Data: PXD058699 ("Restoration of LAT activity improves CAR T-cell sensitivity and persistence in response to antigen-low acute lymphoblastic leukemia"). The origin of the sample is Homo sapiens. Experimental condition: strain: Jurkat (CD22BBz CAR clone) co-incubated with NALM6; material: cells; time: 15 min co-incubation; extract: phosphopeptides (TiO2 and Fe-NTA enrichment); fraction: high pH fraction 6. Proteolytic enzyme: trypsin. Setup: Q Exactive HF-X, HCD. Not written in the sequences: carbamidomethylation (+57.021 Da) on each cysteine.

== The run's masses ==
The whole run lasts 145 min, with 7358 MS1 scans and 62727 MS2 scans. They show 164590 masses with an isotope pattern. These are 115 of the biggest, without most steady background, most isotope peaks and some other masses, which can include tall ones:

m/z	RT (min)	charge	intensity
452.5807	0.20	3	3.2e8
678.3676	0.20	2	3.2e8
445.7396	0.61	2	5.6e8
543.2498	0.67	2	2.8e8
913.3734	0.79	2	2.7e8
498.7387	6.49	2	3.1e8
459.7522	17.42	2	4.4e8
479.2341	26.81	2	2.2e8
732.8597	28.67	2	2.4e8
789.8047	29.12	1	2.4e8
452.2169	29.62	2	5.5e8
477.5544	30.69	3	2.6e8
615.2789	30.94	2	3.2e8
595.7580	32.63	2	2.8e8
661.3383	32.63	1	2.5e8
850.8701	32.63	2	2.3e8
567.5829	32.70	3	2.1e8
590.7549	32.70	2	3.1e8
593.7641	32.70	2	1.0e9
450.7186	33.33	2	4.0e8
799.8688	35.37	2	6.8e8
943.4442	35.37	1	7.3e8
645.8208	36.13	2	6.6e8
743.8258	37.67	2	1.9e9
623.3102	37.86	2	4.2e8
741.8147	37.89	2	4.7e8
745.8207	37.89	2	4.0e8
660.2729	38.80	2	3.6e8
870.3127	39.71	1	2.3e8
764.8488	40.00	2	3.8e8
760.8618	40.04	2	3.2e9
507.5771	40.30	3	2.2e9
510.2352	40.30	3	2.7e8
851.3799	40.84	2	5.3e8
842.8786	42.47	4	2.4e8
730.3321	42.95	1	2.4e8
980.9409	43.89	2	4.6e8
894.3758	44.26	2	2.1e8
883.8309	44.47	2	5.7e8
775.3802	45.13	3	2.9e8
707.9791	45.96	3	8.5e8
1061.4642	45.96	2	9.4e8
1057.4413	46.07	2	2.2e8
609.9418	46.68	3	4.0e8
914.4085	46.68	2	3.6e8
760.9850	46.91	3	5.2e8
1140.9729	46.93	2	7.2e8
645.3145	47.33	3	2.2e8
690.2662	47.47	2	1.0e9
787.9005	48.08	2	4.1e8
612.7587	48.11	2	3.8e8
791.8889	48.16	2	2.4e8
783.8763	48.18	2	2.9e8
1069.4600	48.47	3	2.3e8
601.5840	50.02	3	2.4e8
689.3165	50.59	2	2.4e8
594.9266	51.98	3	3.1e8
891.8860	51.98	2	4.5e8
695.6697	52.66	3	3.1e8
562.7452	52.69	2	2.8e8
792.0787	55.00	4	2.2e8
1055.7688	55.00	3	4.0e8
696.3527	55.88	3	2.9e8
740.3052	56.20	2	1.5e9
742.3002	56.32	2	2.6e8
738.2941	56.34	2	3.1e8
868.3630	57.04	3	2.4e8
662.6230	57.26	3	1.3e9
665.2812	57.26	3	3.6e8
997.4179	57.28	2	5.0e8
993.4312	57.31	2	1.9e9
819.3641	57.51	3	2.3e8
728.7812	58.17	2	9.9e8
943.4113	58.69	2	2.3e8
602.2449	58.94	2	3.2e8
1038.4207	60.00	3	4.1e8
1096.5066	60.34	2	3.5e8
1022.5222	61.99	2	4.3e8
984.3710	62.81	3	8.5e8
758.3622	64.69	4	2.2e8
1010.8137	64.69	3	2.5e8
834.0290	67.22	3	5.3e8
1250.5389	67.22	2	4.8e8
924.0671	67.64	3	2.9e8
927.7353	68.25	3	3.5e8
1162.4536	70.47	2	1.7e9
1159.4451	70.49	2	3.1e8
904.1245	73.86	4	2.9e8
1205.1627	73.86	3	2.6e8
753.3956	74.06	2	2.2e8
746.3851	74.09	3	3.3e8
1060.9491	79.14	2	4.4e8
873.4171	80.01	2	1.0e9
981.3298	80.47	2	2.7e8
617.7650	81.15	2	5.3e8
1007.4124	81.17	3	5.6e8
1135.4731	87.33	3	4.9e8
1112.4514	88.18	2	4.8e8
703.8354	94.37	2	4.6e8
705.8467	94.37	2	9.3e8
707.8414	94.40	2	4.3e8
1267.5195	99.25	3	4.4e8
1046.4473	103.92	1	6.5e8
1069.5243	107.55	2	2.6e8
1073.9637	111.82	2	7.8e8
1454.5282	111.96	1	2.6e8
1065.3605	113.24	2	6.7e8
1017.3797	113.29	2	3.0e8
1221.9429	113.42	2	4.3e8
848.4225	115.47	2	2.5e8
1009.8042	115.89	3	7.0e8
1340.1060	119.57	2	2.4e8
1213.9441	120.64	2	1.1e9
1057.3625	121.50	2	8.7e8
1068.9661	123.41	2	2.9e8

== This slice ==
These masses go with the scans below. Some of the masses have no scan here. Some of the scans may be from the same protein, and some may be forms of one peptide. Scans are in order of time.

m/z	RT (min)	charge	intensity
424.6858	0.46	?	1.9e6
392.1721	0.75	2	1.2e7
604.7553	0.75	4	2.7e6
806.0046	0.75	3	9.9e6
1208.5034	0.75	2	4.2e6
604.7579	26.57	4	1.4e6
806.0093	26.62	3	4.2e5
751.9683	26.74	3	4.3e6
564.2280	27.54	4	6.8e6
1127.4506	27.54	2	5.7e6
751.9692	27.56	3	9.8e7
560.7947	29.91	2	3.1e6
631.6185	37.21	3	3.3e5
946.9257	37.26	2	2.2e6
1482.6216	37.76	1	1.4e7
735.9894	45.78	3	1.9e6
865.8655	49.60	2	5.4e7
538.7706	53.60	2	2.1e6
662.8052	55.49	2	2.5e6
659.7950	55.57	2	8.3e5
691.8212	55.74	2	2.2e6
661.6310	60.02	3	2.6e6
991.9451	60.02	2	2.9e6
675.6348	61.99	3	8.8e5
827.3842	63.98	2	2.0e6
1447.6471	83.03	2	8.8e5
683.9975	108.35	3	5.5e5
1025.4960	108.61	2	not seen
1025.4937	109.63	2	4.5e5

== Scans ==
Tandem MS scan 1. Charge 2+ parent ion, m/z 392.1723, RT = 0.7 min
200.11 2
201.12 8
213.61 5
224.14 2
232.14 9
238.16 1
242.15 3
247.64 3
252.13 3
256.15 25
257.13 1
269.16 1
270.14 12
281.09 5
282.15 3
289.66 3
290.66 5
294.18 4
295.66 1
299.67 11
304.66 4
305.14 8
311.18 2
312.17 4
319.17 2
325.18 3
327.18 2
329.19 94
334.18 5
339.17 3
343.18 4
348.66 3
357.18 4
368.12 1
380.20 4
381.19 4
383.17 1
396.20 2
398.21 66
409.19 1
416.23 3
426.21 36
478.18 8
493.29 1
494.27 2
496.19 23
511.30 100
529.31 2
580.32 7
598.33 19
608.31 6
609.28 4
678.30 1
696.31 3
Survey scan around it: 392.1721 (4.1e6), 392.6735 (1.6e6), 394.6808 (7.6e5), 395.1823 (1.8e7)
Assignment: SSLS[Phospho]PGR [leaning, 65%]
Protein: Probable ATP-dependent RNA helicase DDX23 (DDX23, Q9BUQ8) (or a close relative), if the peptide is right
Identified fragments: 511.30: y5-H3PO4 | 329.19: y3 | 398.21: y4-H3PO4 | 256.15: y5-H3PO4²⁺ | 496.19: y4 | 598.33: y6-H3PO4 | 270.14: b3-H2O | 299.67: y6-H3PO4²⁺ | 232.14: y2 | 305.14: y5²⁺ | 201.12: int(SL) | 478.18: y4-H2O | 281.09: int(LS[Phospho]) | 357.18: b4-H3PO4 | 312.17: y3-NH3 | 343.18: precursor-H3PO4²⁺ | 609.28: y5 | 348.66: y6²⁺ | 696.31: y6 | 311.18: y3-H2O | 383.17: precursor-H2O²⁺ | 368.12: int(SLS[Phospho])

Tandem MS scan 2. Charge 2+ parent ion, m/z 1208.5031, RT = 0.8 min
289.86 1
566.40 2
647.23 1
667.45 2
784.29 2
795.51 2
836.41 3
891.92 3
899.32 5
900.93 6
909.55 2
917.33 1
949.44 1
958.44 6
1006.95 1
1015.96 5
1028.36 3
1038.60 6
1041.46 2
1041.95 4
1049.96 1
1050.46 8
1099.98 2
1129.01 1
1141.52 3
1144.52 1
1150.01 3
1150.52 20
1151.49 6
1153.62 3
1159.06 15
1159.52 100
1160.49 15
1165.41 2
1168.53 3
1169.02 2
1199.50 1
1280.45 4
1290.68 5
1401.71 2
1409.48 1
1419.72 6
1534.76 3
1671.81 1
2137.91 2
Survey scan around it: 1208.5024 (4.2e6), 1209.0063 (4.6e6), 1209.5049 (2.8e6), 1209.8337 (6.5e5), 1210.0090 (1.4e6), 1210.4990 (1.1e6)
Assignment: FAS[Phospho]DDEHDEHDENGATGPVK[Label:2H(4)]R[Label:13C(6)] [fairly confident, 90%]
Protein: Lupus La protein (SSB, P05455)
Identified fragments: 1159.52: precursor-H3PO4²⁺ | 1050.46: y19-H3PO4²⁺ | 900.93: y16²⁺ | 958.44: y17²⁺ | 1038.60: y10 | 1419.72: y13 | 1015.96: y18²⁺ | 1290.68: y12 | 899.32: b8-H3PO4 | 1280.45: b11-H3PO4 | 1153.62: y11 | 891.92: y16-H2O²⁺ | 1534.76: y14 | 836.41: y15²⁺ | 1028.36: b9-H3PO4 | 566.40: y5 | 909.55: y9 | 2137.91: b20-H3PO4 | 667.45: y6 | 795.51: y8 | 784.29: b7-H3PO4 | 1165.41: b10-H3PO4 | 1401.71: y13-H2O | 1409.48: b12-H3PO4 | 1671.81: y15 | 1199.50: precursor-H2O²⁺ | 949.44: y17-H2O²⁺ | 1006.95: y18-H2O²⁺ | 647.23: b6-H3PO4

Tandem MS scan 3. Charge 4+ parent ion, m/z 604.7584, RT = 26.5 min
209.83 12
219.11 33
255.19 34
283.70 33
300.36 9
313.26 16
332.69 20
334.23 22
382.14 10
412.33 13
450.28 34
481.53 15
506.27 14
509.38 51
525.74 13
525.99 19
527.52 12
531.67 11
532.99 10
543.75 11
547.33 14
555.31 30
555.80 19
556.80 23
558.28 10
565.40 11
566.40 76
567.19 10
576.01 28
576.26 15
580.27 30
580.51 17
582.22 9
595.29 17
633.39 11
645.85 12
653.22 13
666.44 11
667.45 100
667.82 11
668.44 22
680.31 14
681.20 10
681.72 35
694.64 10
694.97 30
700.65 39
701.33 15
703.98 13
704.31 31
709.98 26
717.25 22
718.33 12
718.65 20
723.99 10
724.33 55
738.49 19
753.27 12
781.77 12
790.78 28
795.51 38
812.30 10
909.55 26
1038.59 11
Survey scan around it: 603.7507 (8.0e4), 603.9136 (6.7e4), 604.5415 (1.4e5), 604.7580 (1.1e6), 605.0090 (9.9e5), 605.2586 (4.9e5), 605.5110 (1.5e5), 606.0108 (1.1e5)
Same neutral mass as scan 2, in a different charge state, but 26 min later. The peaks in common include scan 2's y5, y6, y8, y9 and y10.
Assignment: FAS[Phospho]DDEHDEHDENGATGPVK[Label:2H(4)]R[Label:13C(6)] [confident, 99%]
Protein: Lupus La protein (SSB, P05455)
Identified fragments: 667.45: y6 | 566.40: y5 | 509.38: y4 | 795.51: y8 | 255.19: y4²⁺ | 283.70: y5²⁺ | 219.11: b2 | 580.27: precursor-H3PO4⁴⁺ | 790.78: b14-H3PO4²⁺ | 909.55: y9 | 334.23: y6²⁺ | 738.49: y7 | 580.51: precursor-H3PO4⁴⁺ isotope | 313.26: y2 | 412.33: y3 | 645.85: y12²⁺ | 1038.59: y10 | 382.14: int(DEH)

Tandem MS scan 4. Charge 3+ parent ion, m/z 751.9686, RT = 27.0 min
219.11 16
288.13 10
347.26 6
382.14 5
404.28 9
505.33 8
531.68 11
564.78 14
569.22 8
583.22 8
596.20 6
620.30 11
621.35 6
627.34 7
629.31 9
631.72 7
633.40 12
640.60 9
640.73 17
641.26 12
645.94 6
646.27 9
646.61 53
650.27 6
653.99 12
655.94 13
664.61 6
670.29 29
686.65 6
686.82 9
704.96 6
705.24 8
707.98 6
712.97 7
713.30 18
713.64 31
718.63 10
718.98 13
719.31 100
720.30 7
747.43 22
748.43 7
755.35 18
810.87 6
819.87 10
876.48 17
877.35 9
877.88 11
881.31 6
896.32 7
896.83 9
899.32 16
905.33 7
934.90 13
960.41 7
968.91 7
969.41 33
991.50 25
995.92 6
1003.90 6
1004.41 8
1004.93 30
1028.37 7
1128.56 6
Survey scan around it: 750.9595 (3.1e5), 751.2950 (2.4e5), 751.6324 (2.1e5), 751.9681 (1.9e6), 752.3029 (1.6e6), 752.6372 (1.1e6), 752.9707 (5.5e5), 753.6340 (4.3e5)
Relative to scan 2, this peptide measures about 162.11 Da lighter. Shifted by that mass: scan 2's y5 to 404.28 (y4 here), y6 to 505.33 (y5 here), y8 to 633.40 (y7 here), y9 to 747.43 (y8 here), y10 to 876.48 (y9 here).
Assignment: FAS[Phospho]DDEHDEHDENGATGPVK[Label:2H(4)] [confident, 99%]
Protein: Lupus La protein (SSB, P05455)
Identified fragments: 719.31: precursor-H3PO4³⁺ | 969.41: y18-H3PO4²⁺ | 1004.93: y19-H3PO4²⁺ | 991.50: y10 | 747.43: y8 | 755.35: y14²⁺ | 640.73: b11-H3PO4²⁺ | 876.48: y9 | 219.11: b2 | 899.32: b8-H3PO4 | 564.78: y11²⁺ | 934.90: y17²⁺ | 633.40: y7 | 620.30: y12-H2O²⁺ | 288.13: b3-H3PO4 | 819.87: y15²⁺ | 404.28: y4 | 629.31: y12²⁺ | 686.82: y13²⁺ | 505.33: y5 | 705.24: b12-H3PO4²⁺ | 583.22: b10-H3PO4²⁺ | 1028.37: b9-H3PO4 | 905.33: b17-H3PO4²⁺ | 1128.56: y11 | 347.26: y3 | 810.87: y15-H2O²⁺ | 382.14: int(DEH)

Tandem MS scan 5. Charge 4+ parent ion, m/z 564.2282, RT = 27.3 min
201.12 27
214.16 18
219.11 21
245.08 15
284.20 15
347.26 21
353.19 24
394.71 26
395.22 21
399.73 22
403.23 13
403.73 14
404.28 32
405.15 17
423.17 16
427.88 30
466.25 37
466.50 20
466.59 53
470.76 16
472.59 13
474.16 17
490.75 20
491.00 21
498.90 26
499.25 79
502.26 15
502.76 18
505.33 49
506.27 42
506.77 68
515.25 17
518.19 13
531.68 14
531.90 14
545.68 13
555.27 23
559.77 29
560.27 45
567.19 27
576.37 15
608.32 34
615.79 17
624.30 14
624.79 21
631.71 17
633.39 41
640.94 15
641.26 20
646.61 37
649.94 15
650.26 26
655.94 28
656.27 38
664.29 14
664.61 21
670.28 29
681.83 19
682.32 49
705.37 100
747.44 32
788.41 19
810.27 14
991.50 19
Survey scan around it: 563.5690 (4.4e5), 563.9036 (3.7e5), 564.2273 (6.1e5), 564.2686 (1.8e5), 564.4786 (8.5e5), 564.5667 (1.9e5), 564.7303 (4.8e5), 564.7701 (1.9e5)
Same neutral mass as scan 4, in a different charge state and at about the same time. The peaks in common include scan 4's b2, y3, y4, y5, y7, y8 and y10.
Assignment: FAS[Phospho]DDEHDEHDENGATGPVK[Label:2H(4)] [fairly confident, 90%]
Protein: Lupus La protein (SSB, P05455)
Identified fragments: 505.33: y5 | 633.39: y7 | 404.28: y4 | 747.44: y8 | 347.26: y3 | 219.11: b2 | 991.50: y10 | 576.37: y6 | 518.19: b5-H3PO4

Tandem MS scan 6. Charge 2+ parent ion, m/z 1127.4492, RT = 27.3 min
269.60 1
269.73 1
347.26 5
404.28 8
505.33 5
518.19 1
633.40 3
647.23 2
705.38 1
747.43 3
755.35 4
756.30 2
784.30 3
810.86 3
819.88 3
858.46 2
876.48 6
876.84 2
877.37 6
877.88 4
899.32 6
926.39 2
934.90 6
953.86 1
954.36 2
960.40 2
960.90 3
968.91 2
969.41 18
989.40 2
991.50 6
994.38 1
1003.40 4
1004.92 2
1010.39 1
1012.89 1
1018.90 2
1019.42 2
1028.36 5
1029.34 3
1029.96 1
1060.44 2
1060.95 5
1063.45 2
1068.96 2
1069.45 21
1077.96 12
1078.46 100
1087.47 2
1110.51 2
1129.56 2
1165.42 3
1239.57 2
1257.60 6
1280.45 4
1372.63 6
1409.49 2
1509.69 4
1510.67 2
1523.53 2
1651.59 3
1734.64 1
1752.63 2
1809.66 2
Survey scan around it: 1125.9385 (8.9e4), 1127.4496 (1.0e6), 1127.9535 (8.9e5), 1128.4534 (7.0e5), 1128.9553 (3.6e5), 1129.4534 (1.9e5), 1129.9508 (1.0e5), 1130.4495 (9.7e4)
The same neutral mass as scan 4, in a different charge state and at about the same time. Shared peaks include scan 4's y5, y7, y8, y9, y10, y14²⁺, y15²⁺ and y17²⁺.
Assignment: FAS[Phospho]DDEHDEHDENGATGPVK[Label:2H(4)] [confident, 99%]
Protein: Lupus La protein (SSB, P05455)
Identified fragments: 1078.46: precursor-H3PO4²⁺ | 969.41: y18-H3PO4²⁺ | 404.28: y4 | 991.50: y10 | 934.90: y17²⁺ | 1372.63: y13 | 1257.60: y12 | 876.48: y9 | 899.32: b8-H3PO4 | 877.37: y16²⁺ | 505.33: y5 | 347.26: y3 | 1028.36: b9-H3PO4 | 1003.40: b19-H3PO4²⁺ | 1280.45: b11-H3PO4 | 755.35: y14²⁺ | 1509.69: y14 | 810.86: y15-H2O²⁺ | 1651.59: b15-H3PO4 | 784.30: b7-H3PO4 | 819.88: y15²⁺ | 747.43: y8 | 1165.42: b10-H3PO4 | 633.40: y7 | 1004.92: y19-H3PO4²⁺ | 647.23: b6-H3PO4 | 926.39: y17-NH3²⁺ | 1409.49: b12-H3PO4 | 1809.66: b17-H3PO4 | 1523.53: b13-H3PO4 | 954.36: b18-H3PO4²⁺ isotope | 858.46: y9-H2O | 1239.57: y12-H2O | 1752.63: b16-H3PO4 | 518.19: b5-H3PO4 | 953.86: b18-H3PO4²⁺

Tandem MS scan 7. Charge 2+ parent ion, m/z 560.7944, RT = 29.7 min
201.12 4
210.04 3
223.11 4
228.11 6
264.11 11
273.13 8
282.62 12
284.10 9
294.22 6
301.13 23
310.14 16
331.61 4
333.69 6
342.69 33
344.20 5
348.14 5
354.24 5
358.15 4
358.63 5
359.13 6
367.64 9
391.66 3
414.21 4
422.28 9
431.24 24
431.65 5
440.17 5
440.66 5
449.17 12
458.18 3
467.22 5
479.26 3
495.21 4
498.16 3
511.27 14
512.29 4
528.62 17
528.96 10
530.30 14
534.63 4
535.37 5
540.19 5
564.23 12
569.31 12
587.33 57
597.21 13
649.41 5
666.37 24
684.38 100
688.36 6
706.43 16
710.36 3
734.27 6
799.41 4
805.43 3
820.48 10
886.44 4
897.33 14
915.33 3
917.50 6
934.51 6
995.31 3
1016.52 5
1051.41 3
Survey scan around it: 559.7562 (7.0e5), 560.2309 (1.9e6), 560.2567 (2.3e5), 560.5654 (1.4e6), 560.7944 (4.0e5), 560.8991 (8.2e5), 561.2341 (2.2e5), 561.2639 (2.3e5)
Assignment: DANNGNLQLR[Label:13C(6)] [fairly confident, 90%]
Protein: Lupus La protein (SSB, P05455)
Identified fragments: 706.43: y6 | 820.48: y7 | 422.28: y3 | 917.50: y8-NH3 | 294.22: y2 | 934.51: y8 | 535.37: y4 | 649.41: y5

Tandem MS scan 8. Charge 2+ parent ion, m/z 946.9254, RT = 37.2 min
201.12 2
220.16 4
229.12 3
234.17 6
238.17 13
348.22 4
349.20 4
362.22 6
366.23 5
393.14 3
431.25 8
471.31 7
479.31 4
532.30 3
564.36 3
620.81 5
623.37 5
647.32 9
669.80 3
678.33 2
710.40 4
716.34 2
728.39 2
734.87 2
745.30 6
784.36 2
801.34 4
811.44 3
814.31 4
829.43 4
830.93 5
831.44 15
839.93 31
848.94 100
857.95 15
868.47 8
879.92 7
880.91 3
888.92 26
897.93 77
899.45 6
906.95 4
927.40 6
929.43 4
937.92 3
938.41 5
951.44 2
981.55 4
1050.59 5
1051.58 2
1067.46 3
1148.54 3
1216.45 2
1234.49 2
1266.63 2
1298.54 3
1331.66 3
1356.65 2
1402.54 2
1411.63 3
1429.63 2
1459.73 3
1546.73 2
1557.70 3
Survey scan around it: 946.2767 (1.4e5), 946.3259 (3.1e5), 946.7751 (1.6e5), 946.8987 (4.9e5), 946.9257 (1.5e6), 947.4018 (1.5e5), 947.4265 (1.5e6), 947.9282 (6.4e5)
Assignment: R[Label:13C(6)]AQS[Phospho]TDS[Phospho]LGTSGSLQSK[Label:2H(4)] [fairly confident, 90%] / R[Label:13C(6)]AQST[Phospho]DS[Phospho]LGTSGSLQSK[Label:2H(4)] [doubtful, 5%]
Too few site-determining ions to place the modification firmly.
Protein: Rab GTPase-binding effector protein 1 (RABEP1, Q15276)
Identified fragments for the first candidate: 897.93: precursor-H3PO4²⁺ | 238.17: y2 | 647.32: b6-H3PO4 | 868.47: y9 | 431.25: b4-H3PO4 | 927.40: b8-H3PO4 | 745.30: b6 | 362.22: b3 | 234.17: b2 | 623.37: y6 | 366.23: y3 | 938.41: precursor-NH3²⁺ | 710.40: y7 | 981.55: y10 | 348.22: y3-H2O | 814.31: b7-H3PO4 | 479.31: y4 | 220.16: y2-H2O | 349.20: y3-NH3 | 1557.70: b15-H3PO4 | 937.92: precursor-H2O²⁺ | 1148.54: y11 | 532.30: b5-H3PO4 | 1429.63: b14-H3PO4 | 201.12: int(SL)

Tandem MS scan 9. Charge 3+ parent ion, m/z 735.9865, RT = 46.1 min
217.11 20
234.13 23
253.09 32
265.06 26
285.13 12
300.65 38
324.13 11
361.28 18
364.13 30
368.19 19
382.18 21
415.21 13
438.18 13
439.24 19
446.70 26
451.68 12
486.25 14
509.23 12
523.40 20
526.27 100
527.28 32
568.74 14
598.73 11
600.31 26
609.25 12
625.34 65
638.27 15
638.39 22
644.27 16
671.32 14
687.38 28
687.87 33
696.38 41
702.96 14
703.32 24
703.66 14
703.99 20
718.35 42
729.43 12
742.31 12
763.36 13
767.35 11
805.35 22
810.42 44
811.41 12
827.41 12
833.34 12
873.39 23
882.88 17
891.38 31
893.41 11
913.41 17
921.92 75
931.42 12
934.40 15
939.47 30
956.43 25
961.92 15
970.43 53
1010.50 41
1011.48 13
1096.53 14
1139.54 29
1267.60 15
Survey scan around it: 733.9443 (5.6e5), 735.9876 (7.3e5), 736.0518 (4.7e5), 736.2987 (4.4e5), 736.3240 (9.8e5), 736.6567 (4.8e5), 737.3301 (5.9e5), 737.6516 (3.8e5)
Assignment: VPS[Phospho]PPDEHQEAENAVSSGNR[Label:13C(6)] [confident, 99%]
Protein: Nucleolar and spindle-associated protein 1 (NUSAP1, Q9BXS6)
Identified fragments: 526.27: y5 | 921.92: y17²⁺ | 625.34: y6 | 810.42: y8 | 696.38: y7 | 1010.50: y10 | 364.13: b3 | 939.47: y9 | 1139.54: y11 | 956.43: y18-H3PO4²⁺ | 703.32: precursor-H3PO4³⁺ | 873.39: y16²⁺ | 439.24: y4 | 913.41: y17-NH3²⁺ | 1267.60: y12 | 598.73: b10²⁺ | 767.35: y14²⁺

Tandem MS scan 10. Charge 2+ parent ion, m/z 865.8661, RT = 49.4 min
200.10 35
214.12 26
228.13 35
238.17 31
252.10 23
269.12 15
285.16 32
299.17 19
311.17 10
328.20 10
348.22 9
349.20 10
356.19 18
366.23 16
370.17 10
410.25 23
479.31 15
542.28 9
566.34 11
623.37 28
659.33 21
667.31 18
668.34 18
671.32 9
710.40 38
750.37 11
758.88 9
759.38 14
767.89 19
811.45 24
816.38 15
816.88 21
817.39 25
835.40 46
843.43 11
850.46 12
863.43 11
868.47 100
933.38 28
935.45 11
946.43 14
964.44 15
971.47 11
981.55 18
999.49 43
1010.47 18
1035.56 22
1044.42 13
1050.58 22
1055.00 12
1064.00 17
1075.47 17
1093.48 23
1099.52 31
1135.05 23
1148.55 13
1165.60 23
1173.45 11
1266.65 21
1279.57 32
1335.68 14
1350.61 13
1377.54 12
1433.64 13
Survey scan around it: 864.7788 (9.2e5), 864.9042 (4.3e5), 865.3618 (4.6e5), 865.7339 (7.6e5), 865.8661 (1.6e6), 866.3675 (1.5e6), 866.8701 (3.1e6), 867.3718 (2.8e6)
Relative to scan 8, this peptide measures about 162.12 Da lighter. Recurring here: scan 8's y2, y3, y4, y6, y7, y9, y10 and y11. Shifted by that mass: scan 8's b3 to 200.10 (b2 here).
Assignment: AQS[Phospho]TDS[Phospho]LGTSGSLQSK[Label:2H(4)] [confident, 98%]
Protein: Rab GTPase-binding effector protein 1 (RABEP1, Q15276)
Identified fragments: 868.47: y9 | 710.40: y7 | 200.10: b2 | 238.17: y2 | 623.37: y6 | 811.45: y8 | 1165.60: y12-H3PO4 | 1050.58: y11-H3PO4 | 1266.65: y13-H3PO4 | 816.88: precursor-H3PO4²⁺ | 981.55: y10 | 366.23: y3 | 479.31: y4 | 269.12: b3-H3PO4 | 1148.55: y11 | 1433.64: y14-H3PO4 | 850.46: y9-H2O | 566.34: y5 | 349.20: y3-NH3 | 370.17: b4-H3PO4 | 348.22: y3-H2O

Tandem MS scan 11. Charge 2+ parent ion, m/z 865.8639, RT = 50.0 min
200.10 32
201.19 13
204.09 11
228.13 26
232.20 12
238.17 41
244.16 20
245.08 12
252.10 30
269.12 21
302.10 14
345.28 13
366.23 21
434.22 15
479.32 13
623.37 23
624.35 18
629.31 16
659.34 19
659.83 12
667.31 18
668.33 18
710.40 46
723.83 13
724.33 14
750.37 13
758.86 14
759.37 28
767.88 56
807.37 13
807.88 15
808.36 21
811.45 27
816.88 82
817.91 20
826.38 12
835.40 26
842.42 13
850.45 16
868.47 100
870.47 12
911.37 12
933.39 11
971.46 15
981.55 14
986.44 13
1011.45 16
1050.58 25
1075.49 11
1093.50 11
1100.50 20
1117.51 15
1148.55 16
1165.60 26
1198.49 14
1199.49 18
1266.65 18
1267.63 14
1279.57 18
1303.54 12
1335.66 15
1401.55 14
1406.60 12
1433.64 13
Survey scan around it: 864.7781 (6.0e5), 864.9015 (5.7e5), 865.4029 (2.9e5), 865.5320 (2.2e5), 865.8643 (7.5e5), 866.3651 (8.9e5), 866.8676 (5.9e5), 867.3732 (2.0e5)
Same precursor as scan 10. The peaks in common include that scan's y3, y4, y6, y7, y8, y9, y10 and y11.
Assignment: AQS[Phospho]TDS[Phospho]LGTSGSLQSK[Label:2H(4)] [fairly confident, 95%]
Protein: Rab GTPase-binding effector protein 1 (RABEP1, Q15276)
Identified fragments: 868.47: y9 | 816.88: precursor-H3PO4²⁺ | 710.40: y7 | 238.17: y2 | 200.10: b2 | 811.45: y8 | 1165.60: y12-H3PO4 | 1050.58: y11-H3PO4 | 623.37: y6 | 366.23: y3 | 269.12: b3-H3PO4 | 1266.65: y13-H3PO4 | 850.45: y9-H2O | 1148.55: y11 | 981.55: y10 | 479.32: y4 | 1433.64: y14-H3PO4

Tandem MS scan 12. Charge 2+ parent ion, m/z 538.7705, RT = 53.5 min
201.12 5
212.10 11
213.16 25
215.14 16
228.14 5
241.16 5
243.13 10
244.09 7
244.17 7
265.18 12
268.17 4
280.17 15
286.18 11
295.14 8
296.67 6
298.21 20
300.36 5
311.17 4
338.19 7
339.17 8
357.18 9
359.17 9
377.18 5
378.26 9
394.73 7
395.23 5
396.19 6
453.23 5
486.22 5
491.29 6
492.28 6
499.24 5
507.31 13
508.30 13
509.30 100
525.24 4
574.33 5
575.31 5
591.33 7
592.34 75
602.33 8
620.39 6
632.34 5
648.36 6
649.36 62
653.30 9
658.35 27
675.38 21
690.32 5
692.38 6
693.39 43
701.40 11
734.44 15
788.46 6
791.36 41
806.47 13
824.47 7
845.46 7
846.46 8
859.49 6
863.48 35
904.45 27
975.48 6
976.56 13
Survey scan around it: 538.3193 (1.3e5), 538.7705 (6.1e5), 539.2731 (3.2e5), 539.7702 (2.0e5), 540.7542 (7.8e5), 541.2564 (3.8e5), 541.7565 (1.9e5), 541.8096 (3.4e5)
Assignment: TAITT[Phospho]PNFK[Label:2H(4)] [confident, 99%]
Protein: Nucleolar and spindle-associated protein 1 (NUSAP1, Q9BXS6)
Identified fragments: 509.30: y4 | 592.34: y5-H3PO4 | 693.39: y6-H3PO4 | 791.36: y6 | 904.45: y7 | 298.21: y2 | 215.14: int(IT) | 806.47: y7-H3PO4 | 212.10: int(PN) | 286.18: b3 | 492.28: y4-NH3 | 296.67: y5-H3PO4²⁺ | 396.19: y6²⁺ | 975.48: y8 | 690.32: y5 | 395.23: y3-NH3 | 268.17: b3-H2O

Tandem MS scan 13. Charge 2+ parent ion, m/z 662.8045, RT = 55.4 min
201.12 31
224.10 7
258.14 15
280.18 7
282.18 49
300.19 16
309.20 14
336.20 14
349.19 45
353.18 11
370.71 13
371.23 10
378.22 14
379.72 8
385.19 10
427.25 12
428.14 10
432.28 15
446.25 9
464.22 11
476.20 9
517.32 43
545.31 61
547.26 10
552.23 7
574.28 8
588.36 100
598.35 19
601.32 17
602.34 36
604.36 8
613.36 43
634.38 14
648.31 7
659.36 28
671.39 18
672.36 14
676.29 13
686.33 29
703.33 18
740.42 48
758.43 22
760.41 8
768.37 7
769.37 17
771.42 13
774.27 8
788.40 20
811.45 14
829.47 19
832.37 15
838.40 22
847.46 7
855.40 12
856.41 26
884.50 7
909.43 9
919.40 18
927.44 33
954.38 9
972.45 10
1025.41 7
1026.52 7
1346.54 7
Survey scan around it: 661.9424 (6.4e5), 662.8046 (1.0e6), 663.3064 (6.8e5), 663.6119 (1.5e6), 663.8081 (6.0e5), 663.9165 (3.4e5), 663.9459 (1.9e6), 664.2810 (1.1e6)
Assignment: LSVAST[Phospho]PIS[Phospho]QR[Label:13C(6)] [confident, 98%]
Protein: Nucleolar and spindle-associated protein 1 (NUSAP1, Q9BXS6)
Identified fragments: 588.36: y5-H3PO4 | 282.18: b3-H2O | 927.44: y8-H3PO4 | 201.12: b2 | 686.33: y5 | 856.41: y7-H3PO4 | 769.37: y6-H3PO4 | 300.19: b3 | 258.14: int(SVA) | 378.22: y3-H3PO4 | 309.20: y2 | 464.22: y8-H3PO4²⁺ | 371.23: b4 | 385.19: y6-H3PO4²⁺ | 954.38: y7 | 476.20: y3 | 1026.52: y9-H3PO4 | 1025.41: y8

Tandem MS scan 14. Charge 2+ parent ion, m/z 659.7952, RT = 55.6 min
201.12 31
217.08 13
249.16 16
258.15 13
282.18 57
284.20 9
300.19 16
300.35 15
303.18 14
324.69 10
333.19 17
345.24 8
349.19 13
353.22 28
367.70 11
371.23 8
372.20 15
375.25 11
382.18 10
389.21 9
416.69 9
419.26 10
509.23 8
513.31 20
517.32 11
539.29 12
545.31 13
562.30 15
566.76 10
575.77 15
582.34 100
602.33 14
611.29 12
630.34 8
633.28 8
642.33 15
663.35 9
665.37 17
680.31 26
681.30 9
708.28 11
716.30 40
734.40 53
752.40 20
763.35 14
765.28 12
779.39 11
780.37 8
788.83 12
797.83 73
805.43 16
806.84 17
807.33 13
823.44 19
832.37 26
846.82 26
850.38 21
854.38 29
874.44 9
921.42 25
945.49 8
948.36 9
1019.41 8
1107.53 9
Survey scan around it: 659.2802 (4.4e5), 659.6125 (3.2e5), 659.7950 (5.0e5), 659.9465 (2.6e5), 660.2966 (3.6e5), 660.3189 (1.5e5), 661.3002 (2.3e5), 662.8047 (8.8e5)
Compared with scan 13, the neutral mass is about 6.02 Da lighter. Shared peaks include scan 13's b2, b3 and b4. Shifted by that mass: that scan's y2 to 303.18, y5 to 680.31, y7 to 948.36.
Assignment: LSVAST[Phospho]PIS[Phospho]QR [confident, 98%]
Protein: Nucleolar and spindle-associated protein 1 (NUSAP1, Q9BXS6)
Identified fragments: 582.34: y5-H3PO4 | 282.18: b3-H2O | 201.12: b2 | 353.22: b4-H2O | 680.31: y5 | 921.42: y8-H3PO4 | 850.38: y7-H3PO4 | 300.19: b3 | 372.20: y3-H3PO4 | 763.35: y6-H3PO4 | 303.18: y2 | 258.15: int(SVA) | 382.18: y6-H3PO4²⁺ | 948.36: y7 | 1107.53: y10-H3PO4 | 371.23: b4

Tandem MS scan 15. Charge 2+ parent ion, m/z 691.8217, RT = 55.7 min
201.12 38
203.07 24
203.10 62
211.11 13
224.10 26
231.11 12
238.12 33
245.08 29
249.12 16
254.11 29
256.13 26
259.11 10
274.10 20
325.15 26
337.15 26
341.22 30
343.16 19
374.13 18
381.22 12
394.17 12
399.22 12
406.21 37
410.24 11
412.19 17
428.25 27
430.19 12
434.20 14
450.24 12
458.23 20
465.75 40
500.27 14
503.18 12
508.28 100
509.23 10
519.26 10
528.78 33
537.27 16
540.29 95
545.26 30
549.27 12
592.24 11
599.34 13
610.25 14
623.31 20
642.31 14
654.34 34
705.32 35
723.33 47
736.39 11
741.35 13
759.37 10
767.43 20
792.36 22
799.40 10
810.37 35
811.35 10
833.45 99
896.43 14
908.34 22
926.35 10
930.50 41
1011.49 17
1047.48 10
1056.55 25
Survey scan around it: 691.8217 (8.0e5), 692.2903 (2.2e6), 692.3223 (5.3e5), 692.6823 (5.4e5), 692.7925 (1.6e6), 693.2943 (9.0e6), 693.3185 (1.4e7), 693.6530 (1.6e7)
Assignment: EVGS[Phospho]PPLDPTER[Label:13C(6)] [confident, 99%]
Protein: KIF-binding protein (KIFBP, Q96EK5)
Identified fragments: 508.28: y4 | 833.45: y7 | 930.50: y8 | 465.75: y8²⁺ | 201.12: a2 | 528.78: y10-H3PO4²⁺ | 1056.55: y10-H3PO4 | 623.31: y5 | 500.27: y9-H3PO4²⁺ | 211.11: b2-H2O | 549.27: b6-H3PO4 | 736.39: y6

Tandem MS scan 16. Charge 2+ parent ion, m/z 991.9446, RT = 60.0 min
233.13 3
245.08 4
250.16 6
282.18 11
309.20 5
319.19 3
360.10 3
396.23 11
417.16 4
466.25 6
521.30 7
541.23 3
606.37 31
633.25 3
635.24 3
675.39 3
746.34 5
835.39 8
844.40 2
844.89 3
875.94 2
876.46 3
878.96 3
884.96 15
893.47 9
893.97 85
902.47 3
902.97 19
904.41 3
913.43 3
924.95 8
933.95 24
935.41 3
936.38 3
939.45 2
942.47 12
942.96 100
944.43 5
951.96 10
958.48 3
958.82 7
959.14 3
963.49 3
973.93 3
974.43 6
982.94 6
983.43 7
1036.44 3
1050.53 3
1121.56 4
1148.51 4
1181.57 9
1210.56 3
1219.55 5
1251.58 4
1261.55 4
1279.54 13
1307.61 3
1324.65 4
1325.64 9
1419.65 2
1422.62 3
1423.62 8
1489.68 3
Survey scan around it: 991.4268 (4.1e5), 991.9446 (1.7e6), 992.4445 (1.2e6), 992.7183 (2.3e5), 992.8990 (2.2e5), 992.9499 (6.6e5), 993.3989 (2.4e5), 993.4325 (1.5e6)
Assignment: SR[Label:13C(6)]S[Phospho]FSLASSSNS[Phospho]PISQR[Label:13C(6)] [fairly confident, 95%]
Protein: Oxysterol-binding protein-related protein 11 (OSBPL11, Q9BXB4)
Identified fragments: 942.96: precursor-H3PO4²⁺ | 606.37: y5 | 1279.54: b12-H3PO4 | 396.23: y3 | 835.39: b7 | 983.43: precursor-NH3²⁺ | 982.94: precursor-H2O²⁺ | 974.43: y8 | 466.25: b4-H3PO4 | 250.16: b2 | 309.20: y2 | 1219.55: y11 | 746.34: b6-H2O | 1121.56: y11-H3PO4 | 1148.51: y10 | 417.16: b3 | 319.19: b3-H3PO4 | 1050.53: y10-H3PO4 | 876.46: y8-H3PO4 | 633.25: b5-H2O | 675.39: y6-H3PO4 | 233.13: b2-NH3 | 904.41: b8-H2O | 1489.68: b14-H3PO4 | 963.49: y9-H3PO4 | 1419.65: y13

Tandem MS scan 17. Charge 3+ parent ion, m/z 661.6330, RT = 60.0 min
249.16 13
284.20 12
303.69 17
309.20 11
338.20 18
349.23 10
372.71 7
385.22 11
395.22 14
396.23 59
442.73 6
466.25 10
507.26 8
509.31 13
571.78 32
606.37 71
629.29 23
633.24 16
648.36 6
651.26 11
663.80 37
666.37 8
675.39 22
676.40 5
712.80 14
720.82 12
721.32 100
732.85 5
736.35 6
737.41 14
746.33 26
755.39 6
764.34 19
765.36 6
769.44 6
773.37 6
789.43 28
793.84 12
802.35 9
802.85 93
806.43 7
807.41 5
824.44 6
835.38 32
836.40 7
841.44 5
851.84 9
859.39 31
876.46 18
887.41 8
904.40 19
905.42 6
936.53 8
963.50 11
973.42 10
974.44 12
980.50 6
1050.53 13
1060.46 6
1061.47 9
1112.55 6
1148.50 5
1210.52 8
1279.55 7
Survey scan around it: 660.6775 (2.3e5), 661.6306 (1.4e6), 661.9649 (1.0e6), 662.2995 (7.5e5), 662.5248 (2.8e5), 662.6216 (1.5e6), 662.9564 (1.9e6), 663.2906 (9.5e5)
The same neutral mass as scan 16, in a different charge state and at about the same time. Recurring here: scan 16's b7, y2, y3, y5, y8 and y10.
Assignment: SR[Label:13C(6)]S[Phospho]FSLASSSNS[Phospho]PISQR[Label:13C(6)] [tentative, 60%] / S[Phospho]R[Label:13C(6)]SFSLASSSNS[Phospho]PISQR[Label:13C(6)] [doubtful, 35%]
Too few site-determining ions to place the modification firmly.
Protein: Oxysterol-binding protein-related protein 11 (OSBPL11, Q9BXB4)
Identified fragments for the first candidate: 606.37: y5 | 396.23: y3 | 835.38: b7 | 789.43: y7-H3PO4 | 746.33: b6-H2O | 675.39: y6-H3PO4 | 904.40: b8-H2O | 764.34: b6 | 338.20: y6-H3PO4²⁺ | 876.46: y8-H3PO4 | 303.69: y5²⁺ | 633.24: b5-H2O | 395.22: y7-H3PO4²⁺ | 737.41: b7-H3PO4 | 509.31: y4 | 1050.53: y10-H3PO4 | 974.44: y8 | 651.26: b5 | 963.50: y9-H3PO4 | 309.20: y2 | 466.25: b4-H3PO4 | 1061.47: y9 | 887.41: y7 | 666.37: b6-H3PO4 | 1210.52: b11 | 1279.55: b12-H3PO4 | 736.35: a6 | 773.37: y6 | 824.44: b8-H3PO4 | 1112.55: b11-H3PO4 | 1148.50: y10

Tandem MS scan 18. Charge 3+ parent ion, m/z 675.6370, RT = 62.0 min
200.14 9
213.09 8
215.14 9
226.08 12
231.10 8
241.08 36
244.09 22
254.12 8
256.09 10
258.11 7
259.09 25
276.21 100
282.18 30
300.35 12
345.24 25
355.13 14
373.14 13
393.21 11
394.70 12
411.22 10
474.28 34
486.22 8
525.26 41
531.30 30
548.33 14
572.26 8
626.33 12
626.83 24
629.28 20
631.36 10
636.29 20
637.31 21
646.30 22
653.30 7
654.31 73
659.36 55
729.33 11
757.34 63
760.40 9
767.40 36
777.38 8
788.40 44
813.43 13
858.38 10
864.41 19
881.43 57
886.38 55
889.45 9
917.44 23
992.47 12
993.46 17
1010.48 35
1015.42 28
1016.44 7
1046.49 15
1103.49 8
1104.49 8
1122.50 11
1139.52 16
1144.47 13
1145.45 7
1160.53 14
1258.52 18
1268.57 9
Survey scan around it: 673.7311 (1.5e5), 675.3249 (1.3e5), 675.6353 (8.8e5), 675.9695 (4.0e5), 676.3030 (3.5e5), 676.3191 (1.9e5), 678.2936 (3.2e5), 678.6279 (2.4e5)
Assignment: R[Label:13C(6)]LS[Phospho]EGQEEENLENEMK[Label:2H(4)] [confident, 99%]
Protein: Rab GTPase-binding effector protein 1 (RABEP1, Q15276)
Identified fragments: 276.21: b2 | 654.31: y5 | 757.34: b6 | 881.43: y7 | 659.36: b6-H3PO4 | 886.38: b7 | 788.40: b7-H3PO4 | 525.26: y4 | 767.40: y6 | 241.08: int(EE-H2O) | 1010.48: y8 | 474.28: b4-H3PO4 | 282.18: y2 | 531.30: b5-H3PO4 | 1015.42: b8 | 345.24: b3-H3PO4 | 259.09: int(EE) | 917.44: b8-H3PO4 | 244.09: int(EN) | 637.31: b11-H3PO4²⁺ | 629.28: b5 | 636.29: y5-H2O | 864.41: y7-NH3 | 1258.52: b10 | 993.46: y8-NH3 | 1139.52: y9 | 1046.49: b9-H3PO4 | 355.13: int(EEN-H2O) | 1160.53: b10-H3PO4 | 373.14: int(EEN) | 1144.47: b9 | 992.47: y8-H2O | 226.08: int(EN-H2O) | 394.70: b7-H3PO4²⁺ | 1122.50: y9-NH3 | 393.21: y3-H2O | 411.22: y3 | 1268.57: y10 | 231.10: int(EE-CO) | 486.22: int(EENL) | 572.26: b4 | 258.11: int(QE)

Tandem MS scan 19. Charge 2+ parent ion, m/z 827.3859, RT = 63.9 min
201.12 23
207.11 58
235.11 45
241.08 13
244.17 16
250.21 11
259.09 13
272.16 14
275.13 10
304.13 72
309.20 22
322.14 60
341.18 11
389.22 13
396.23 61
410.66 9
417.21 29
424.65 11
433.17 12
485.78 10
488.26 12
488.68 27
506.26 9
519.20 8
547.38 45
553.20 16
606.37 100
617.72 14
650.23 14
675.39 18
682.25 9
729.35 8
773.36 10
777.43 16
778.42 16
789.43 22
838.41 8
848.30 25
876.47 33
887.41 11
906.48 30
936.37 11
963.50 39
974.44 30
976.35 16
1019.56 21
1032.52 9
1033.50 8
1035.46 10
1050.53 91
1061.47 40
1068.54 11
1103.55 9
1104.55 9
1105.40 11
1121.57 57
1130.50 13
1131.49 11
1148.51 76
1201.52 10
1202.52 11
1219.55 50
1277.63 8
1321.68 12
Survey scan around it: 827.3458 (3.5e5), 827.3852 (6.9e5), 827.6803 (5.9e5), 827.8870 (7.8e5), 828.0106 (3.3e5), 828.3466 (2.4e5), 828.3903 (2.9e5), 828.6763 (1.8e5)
Compared with scan 16, this peptide measures about 329.12 Da lighter. The peaks in common include that scan's y2, y3, y5, y8, y10 and y11. Moved by the same mass: scan 16's b7 to 506.26 (b5 here).
Assignment: SFSLASSSNS[Phospho]PISQR[Label:13C(6)] [confident, 99%]
Protein: Oxysterol-binding protein-related protein 11 (OSBPL11, Q9BXB4)
Identified fragments: 606.37: y5 | 1050.53: y10-H3PO4 | 1148.51: y10 | 304.13: b3-H2O | 396.23: y3 | 322.14: b3 | 207.11: a2 | 1121.57: y11-H3PO4 | 1219.55: y11 | 235.11: b2 | 1061.47: y9 | 963.50: y9-H3PO4 | 876.47: y8-H3PO4 | 974.44: y8 | 417.21: b4-H2O | 201.12: int(SL) | 789.43: y7-H3PO4 | 309.20: y2 | 675.39: y6-H3PO4 | 272.16: int(SLA) | 1130.50: y10-H2O | 488.26: b5-H2O | 1321.68: y13-H3PO4 | 1202.52: y11-NH3 | 887.41: y7 | 1131.49: y10-NH3 | 773.36: y6 | 1201.52: y11-H2O | 506.26: b5

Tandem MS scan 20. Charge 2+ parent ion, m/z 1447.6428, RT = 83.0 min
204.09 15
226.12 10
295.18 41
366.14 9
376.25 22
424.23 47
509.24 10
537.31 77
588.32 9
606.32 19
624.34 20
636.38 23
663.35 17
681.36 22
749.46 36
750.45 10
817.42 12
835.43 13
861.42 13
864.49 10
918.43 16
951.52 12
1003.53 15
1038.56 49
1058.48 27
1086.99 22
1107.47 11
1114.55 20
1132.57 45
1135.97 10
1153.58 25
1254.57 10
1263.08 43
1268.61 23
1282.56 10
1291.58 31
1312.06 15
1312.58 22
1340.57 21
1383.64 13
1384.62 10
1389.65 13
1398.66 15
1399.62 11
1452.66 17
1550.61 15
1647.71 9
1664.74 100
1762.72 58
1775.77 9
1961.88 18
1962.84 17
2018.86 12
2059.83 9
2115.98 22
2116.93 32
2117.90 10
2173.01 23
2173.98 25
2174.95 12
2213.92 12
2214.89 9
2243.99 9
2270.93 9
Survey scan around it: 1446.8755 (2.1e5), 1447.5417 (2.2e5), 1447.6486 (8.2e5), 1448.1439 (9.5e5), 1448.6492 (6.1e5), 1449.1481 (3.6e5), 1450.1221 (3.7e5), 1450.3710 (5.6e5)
Assignment: LTGPPSAGPGPAEPDS[Phospho]DDDSSDLVIENR[Label:13C(6)] [confident, 99%]
Protein: Partitioning defective 6 homolog alpha (PARD6A, Q9NPB6)
Identified fragments: 1664.74: y15-H3PO4 | 537.31: y4 | 1762.72: y15 | 1038.56: y9 | 424.23: y3 | 1132.57: b13 | 1263.08: y25-H3PO4²⁺ | 295.18: y2 | 749.46: y6 | 1291.58: y26-H3PO4²⁺ | 1058.48: y20-H3PO4²⁺ | 1153.58: y10 | 636.38: y5 | 1268.61: y11 | 1086.99: y21-H3PO4²⁺ | 2115.98: y20-H3PO4 | 681.36: b8 | 1340.57: y26²⁺ | 1114.55: b13-H2O | 624.34: b7 | 606.32: b7-H2O | 1961.88: y18-H3PO4 | 663.35: b8-H2O | 1452.66: y13-H3PO4 | 1398.66: precursor-H3PO4²⁺ | 1312.06: y25²⁺ | 1003.53: b12 | 1550.61: y13 | 835.43: b10 | 1383.64: y12 | 2213.92: y20 | 2018.86: y19-H3PO4 | 817.42: b10-H2O | 951.52: y8 | 1107.47: y20²⁺ | 864.49: y7 | 226.12: int(AGP) | 1135.97: y21²⁺ | 2270.93: y21 | 2059.83: y18 | 2243.99: y22-H3PO4

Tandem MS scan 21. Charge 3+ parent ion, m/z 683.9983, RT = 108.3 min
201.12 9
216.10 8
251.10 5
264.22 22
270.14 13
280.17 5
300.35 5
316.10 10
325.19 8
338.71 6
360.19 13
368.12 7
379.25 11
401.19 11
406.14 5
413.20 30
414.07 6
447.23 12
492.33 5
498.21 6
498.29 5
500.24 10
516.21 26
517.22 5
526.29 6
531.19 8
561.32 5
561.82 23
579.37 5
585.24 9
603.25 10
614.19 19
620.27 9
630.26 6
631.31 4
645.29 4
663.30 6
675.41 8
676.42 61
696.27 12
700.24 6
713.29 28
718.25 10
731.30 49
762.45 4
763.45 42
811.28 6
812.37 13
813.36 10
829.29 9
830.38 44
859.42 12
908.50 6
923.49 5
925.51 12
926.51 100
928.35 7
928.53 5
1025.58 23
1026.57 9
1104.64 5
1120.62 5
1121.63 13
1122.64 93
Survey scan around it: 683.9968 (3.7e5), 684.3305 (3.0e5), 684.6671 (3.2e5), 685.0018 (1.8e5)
Assignment: SLS[Phospho]MDSQVPVYSPSIDLK[Label:2H(4)] [leaning, 75%] / S[Phospho]LSMDSQVPVYSPSIDLK[Label:2H(4)] [doubtful, 20%]
Too few site-determining ions to place the modification firmly.
Protein: Zinc finger and BTB domain-containing protein 21 (ZBTB21, Q9ULJ3)
Identified fragments for the first candidate: 926.51: y8 | 1122.64: y10 | 676.42: y6 | 731.30: b7-H3PO4 | 830.38: b8-H3PO4 | 763.45: y7 | 413.20: int(PSID) | 516.21: b5-H3PO4 | 1025.58: y9 | 561.82: y10²⁺ | 264.22: y2 | 614.19: b5 | 360.19: int(PVY) | 270.14: b3-H3PO4 | 447.23: int(PVYS) | 379.25: y3 | 401.19: b4-H3PO4 | 603.25: b6-H3PO4 | 201.12: b2 | 829.29: b7 | 216.10: int(SQ) | 325.19: int(QVP) | 368.12: b3 | 928.35: b8 | 414.07: int(S[Phospho]MD) | 526.29: int(PSIDL) | 338.71: y6²⁺ | 908.50: y8-H2O | 811.28: b7-H2O | 251.10: int(YS) | 492.33: y4 | 579.37: y5 | 631.31: int(PVYSPS)

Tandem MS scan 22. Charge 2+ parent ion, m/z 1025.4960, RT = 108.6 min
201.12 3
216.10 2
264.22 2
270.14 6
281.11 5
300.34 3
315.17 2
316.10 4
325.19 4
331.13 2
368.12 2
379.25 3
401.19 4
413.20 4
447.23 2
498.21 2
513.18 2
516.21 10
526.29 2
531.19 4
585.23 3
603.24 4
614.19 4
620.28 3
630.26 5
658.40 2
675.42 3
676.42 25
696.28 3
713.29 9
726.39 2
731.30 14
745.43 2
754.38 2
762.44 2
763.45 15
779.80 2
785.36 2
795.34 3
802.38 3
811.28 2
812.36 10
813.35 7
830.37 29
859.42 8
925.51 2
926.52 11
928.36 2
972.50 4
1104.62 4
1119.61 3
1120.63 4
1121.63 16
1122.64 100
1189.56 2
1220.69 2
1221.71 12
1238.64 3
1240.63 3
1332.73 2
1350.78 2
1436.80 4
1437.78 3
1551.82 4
Assignment: SLS[Phospho]MDSQVPVYSPSIDLK[Label:2H(4)] [fairly confident, 90%] / S[Phospho]LSMDSQVPVYSPSIDLK[Label:2H(4)] [doubtful, 5%]
Too few site-determining ions to place the modification firmly.
Protein: Zinc finger and BTB domain-containing protein 21 (ZBTB21, Q9ULJ3)
Identified fragments for the first candidate: 1122.64: y10 | 830.37: b8-H3PO4 | 676.42: y6 | 763.45: y7 | 731.30: b7-H3PO4 | 1221.71: y11 | 926.52: y8 | 516.21: b5-H3PO4 | 270.14: b3-H3PO4 | 1436.80: y13 | 413.20: int(PSID) | 401.19: b4-H3PO4 | 325.19: int(QVP) | 1104.62: y10-H2O | 614.19: b5 | 603.24: b6-H3PO4 | 1551.82: y14 | 379.25: y3 | 201.12: b2 | 447.23: int(PVYS) | 368.12: b3 | 264.22: y2 | 216.10: int(SQ) | 1332.73: y12-NH3 | 526.29: int(PSIDL) | 928.36: b8 | 658.40: y6-H2O | 315.17: int(SQV) | 811.28: b7-H2O | 745.43: y7-H2O | 1189.56: b11-H3PO4 | 331.13: int(DSQ)

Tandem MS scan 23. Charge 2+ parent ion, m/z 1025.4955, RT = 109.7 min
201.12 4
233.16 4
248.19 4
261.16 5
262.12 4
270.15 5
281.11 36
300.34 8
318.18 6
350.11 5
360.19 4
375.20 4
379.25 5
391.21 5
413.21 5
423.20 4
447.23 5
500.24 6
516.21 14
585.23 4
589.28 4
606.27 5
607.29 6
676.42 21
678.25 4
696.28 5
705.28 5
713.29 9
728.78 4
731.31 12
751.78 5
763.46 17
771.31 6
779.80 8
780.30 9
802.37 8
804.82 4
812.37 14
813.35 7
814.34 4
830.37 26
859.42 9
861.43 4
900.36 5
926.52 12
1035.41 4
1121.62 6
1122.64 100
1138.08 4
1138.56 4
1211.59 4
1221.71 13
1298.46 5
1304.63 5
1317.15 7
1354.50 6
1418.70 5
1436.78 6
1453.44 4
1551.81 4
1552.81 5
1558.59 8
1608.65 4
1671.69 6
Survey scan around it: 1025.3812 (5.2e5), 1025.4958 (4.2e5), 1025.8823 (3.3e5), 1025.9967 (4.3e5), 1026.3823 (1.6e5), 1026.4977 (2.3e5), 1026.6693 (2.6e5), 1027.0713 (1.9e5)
The same precursor as scan 22. A modification may sit on another residue here, which would move the fragments between the two sites. Recurring here: that scan's y3, y6, y7, y8, y10, y11, y13 and y14.
Assignment: S[Phospho]LSMDSQVPVYSPSIDLK[Label:2H(4)] [leaning, 65%] / SLS[Phospho]MDSQVPVYSPSIDLK[Label:2H(4)] [doubtful, 30%]
Too few site-determining ions to place the modification firmly.
Protein: Zinc finger and BTB domain-containing protein 21 (ZBTB21, Q9ULJ3)
Identified fragments for the first candidate: 1122.64: y10 | 830.37: b8-H3PO4 | 676.42: y6 | 763.46: y7 | 516.21: b5-H3PO4 | 1221.71: y11 | 731.31: b7-H3PO4 | 926.52: y8 | 1436.78: y13 | 379.25: y3 | 270.15: b3-H3PO4 | 1552.81: y14 isotope | 447.23: int(PVYS) | 350.11: b3-H2O | 1551.81: y14 | 201.12: int(LS) | 360.19: int(PVY)

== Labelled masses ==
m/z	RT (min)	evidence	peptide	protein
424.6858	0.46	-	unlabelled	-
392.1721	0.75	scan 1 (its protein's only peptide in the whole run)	SSLS[Phospho]PGR (uncertain)	DDX23 (or a close relative), if the peptide is right (rests on one peptide)
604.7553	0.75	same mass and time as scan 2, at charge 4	FAS[Phospho]DDEHDEHDENGATGPVK[Label:2H(4)]R[Label:13C(6)]	SSB
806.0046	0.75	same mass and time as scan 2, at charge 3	FAS[Phospho]DDEHDEHDENGATGPVK[Label:2H(4)]R[Label:13C(6)]	SSB
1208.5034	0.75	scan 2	FAS[Phospho]DDEHDEHDENGATGPVK[Label:2H(4)]R[Label:13C(6)]	SSB
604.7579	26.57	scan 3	FAS[Phospho]DDEHDEHDENGATGPVK[Label:2H(4)]R[Label:13C(6)]	SSB
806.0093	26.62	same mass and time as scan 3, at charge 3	FAS[Phospho]DDEHDEHDENGATGPVK[Label:2H(4)]R[Label:13C(6)]	SSB
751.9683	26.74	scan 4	FAS[Phospho]DDEHDEHDENGATGPVK[Label:2H(4)]	SSB
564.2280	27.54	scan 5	FAS[Phospho]DDEHDEHDENGATGPVK[Label:2H(4)]	SSB
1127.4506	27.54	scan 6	FAS[Phospho]DDEHDEHDENGATGPVK[Label:2H(4)]	SSB
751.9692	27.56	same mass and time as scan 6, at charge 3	FAS[Phospho]DDEHDEHDENGATGPVK[Label:2H(4)]	SSB
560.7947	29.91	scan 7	DANNGNLQLR[Label:13C(6)]	SSB
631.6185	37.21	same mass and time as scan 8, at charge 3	R[Label:13C(6)]AQS[Phospho]TDS[Phospho]LGTSGSLQSK[Label:2H(4)] (site uncertain)	RABEP1
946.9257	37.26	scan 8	R[Label:13C(6)]AQS[Phospho]TDS[Phospho]LGTSGSLQSK[Label:2H(4)] (site uncertain)	RABEP1
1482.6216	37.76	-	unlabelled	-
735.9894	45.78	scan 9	VPS[Phospho]PPDEHQEAENAVSSGNR[Label:13C(6)]	NUSAP1
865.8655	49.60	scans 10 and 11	AQS[Phospho]TDS[Phospho]LGTSGSLQSK[Label:2H(4)]	RABEP1
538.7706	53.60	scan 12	TAITT[Phospho]PNFK[Label:2H(4)]	NUSAP1
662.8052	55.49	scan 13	LSVAST[Phospho]PIS[Phospho]QR[Label:13C(6)]	NUSAP1
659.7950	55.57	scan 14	LSVAST[Phospho]PIS[Phospho]QR	NUSAP1
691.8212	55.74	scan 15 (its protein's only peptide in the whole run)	EVGS[Phospho]PPLDPTER[Label:13C(6)]	KIFBP (rests on one peptide)
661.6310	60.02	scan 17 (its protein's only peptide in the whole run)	SR[Label:13C(6)]S[Phospho]FSLASSSNS[Phospho]PISQR[Label:13C(6)] (site uncertain)	OSBPL11 (rests on one peptide)
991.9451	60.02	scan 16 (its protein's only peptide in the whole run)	SR[Label:13C(6)]S[Phospho]FSLASSSNS[Phospho]PISQR[Label:13C(6)]	OSBPL11 (rests on one peptide)
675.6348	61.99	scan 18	R[Label:13C(6)]LS[Phospho]EGQEEENLENEMK[Label:2H(4)]	RABEP1
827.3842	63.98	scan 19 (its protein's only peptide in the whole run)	SFSLASSSNS[Phospho]PISQR[Label:13C(6)]	OSBPL11 (rests on one peptide)
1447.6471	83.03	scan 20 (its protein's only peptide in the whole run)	LTGPPSAGPGPAEPDS[Phospho]DDDSSDLVIENR[Label:13C(6)]	PARD6A (rests on one peptide)
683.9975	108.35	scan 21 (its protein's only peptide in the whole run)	SLS[Phospho]MDSQVPVYSPSIDLK[Label:2H(4)] (site uncertain)	ZBTB21 (rests on one peptide)
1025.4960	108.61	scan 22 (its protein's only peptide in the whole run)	SLS[Phospho]MDSQVPVYSPSIDLK[Label:2H(4)] (site uncertain)	ZBTB21 (rests on one peptide)
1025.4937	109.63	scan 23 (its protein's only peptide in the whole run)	S[Phospho]LSMDSQVPVYSPSIDLK[Label:2H(4)] (site uncertain)	ZBTB21 (rests on one peptide)

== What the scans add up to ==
- Scans 2, 3, 4, 5, 6 and 7: 3 peptides of Lupus La protein (SSB, P05455). These scans cover residues 288-297 and 364-384 of its 408 residues.
- Scans 8, 10, 11 and 18: 3 peptides of Rab GTPase-binding effector protein 1 (RABEP1, Q15276). These scans cover residues 160-175 and 404-420 of its 862 residues.
- Scans 9, 12, 13 and 14: 3 peptides of Nucleolar and spindle-associated protein 1 (NUSAP1, Q9BXS6). These scans cover residues 133-152, 178-186 and 239-249 of its 441 residues.
- Scans 16, 17 and 19: 2 peptides of Oxysterol-binding protein-related protein 11 (OSBPL11, Q9BXB4). These scans cover residues 170-186 of its 747 residues.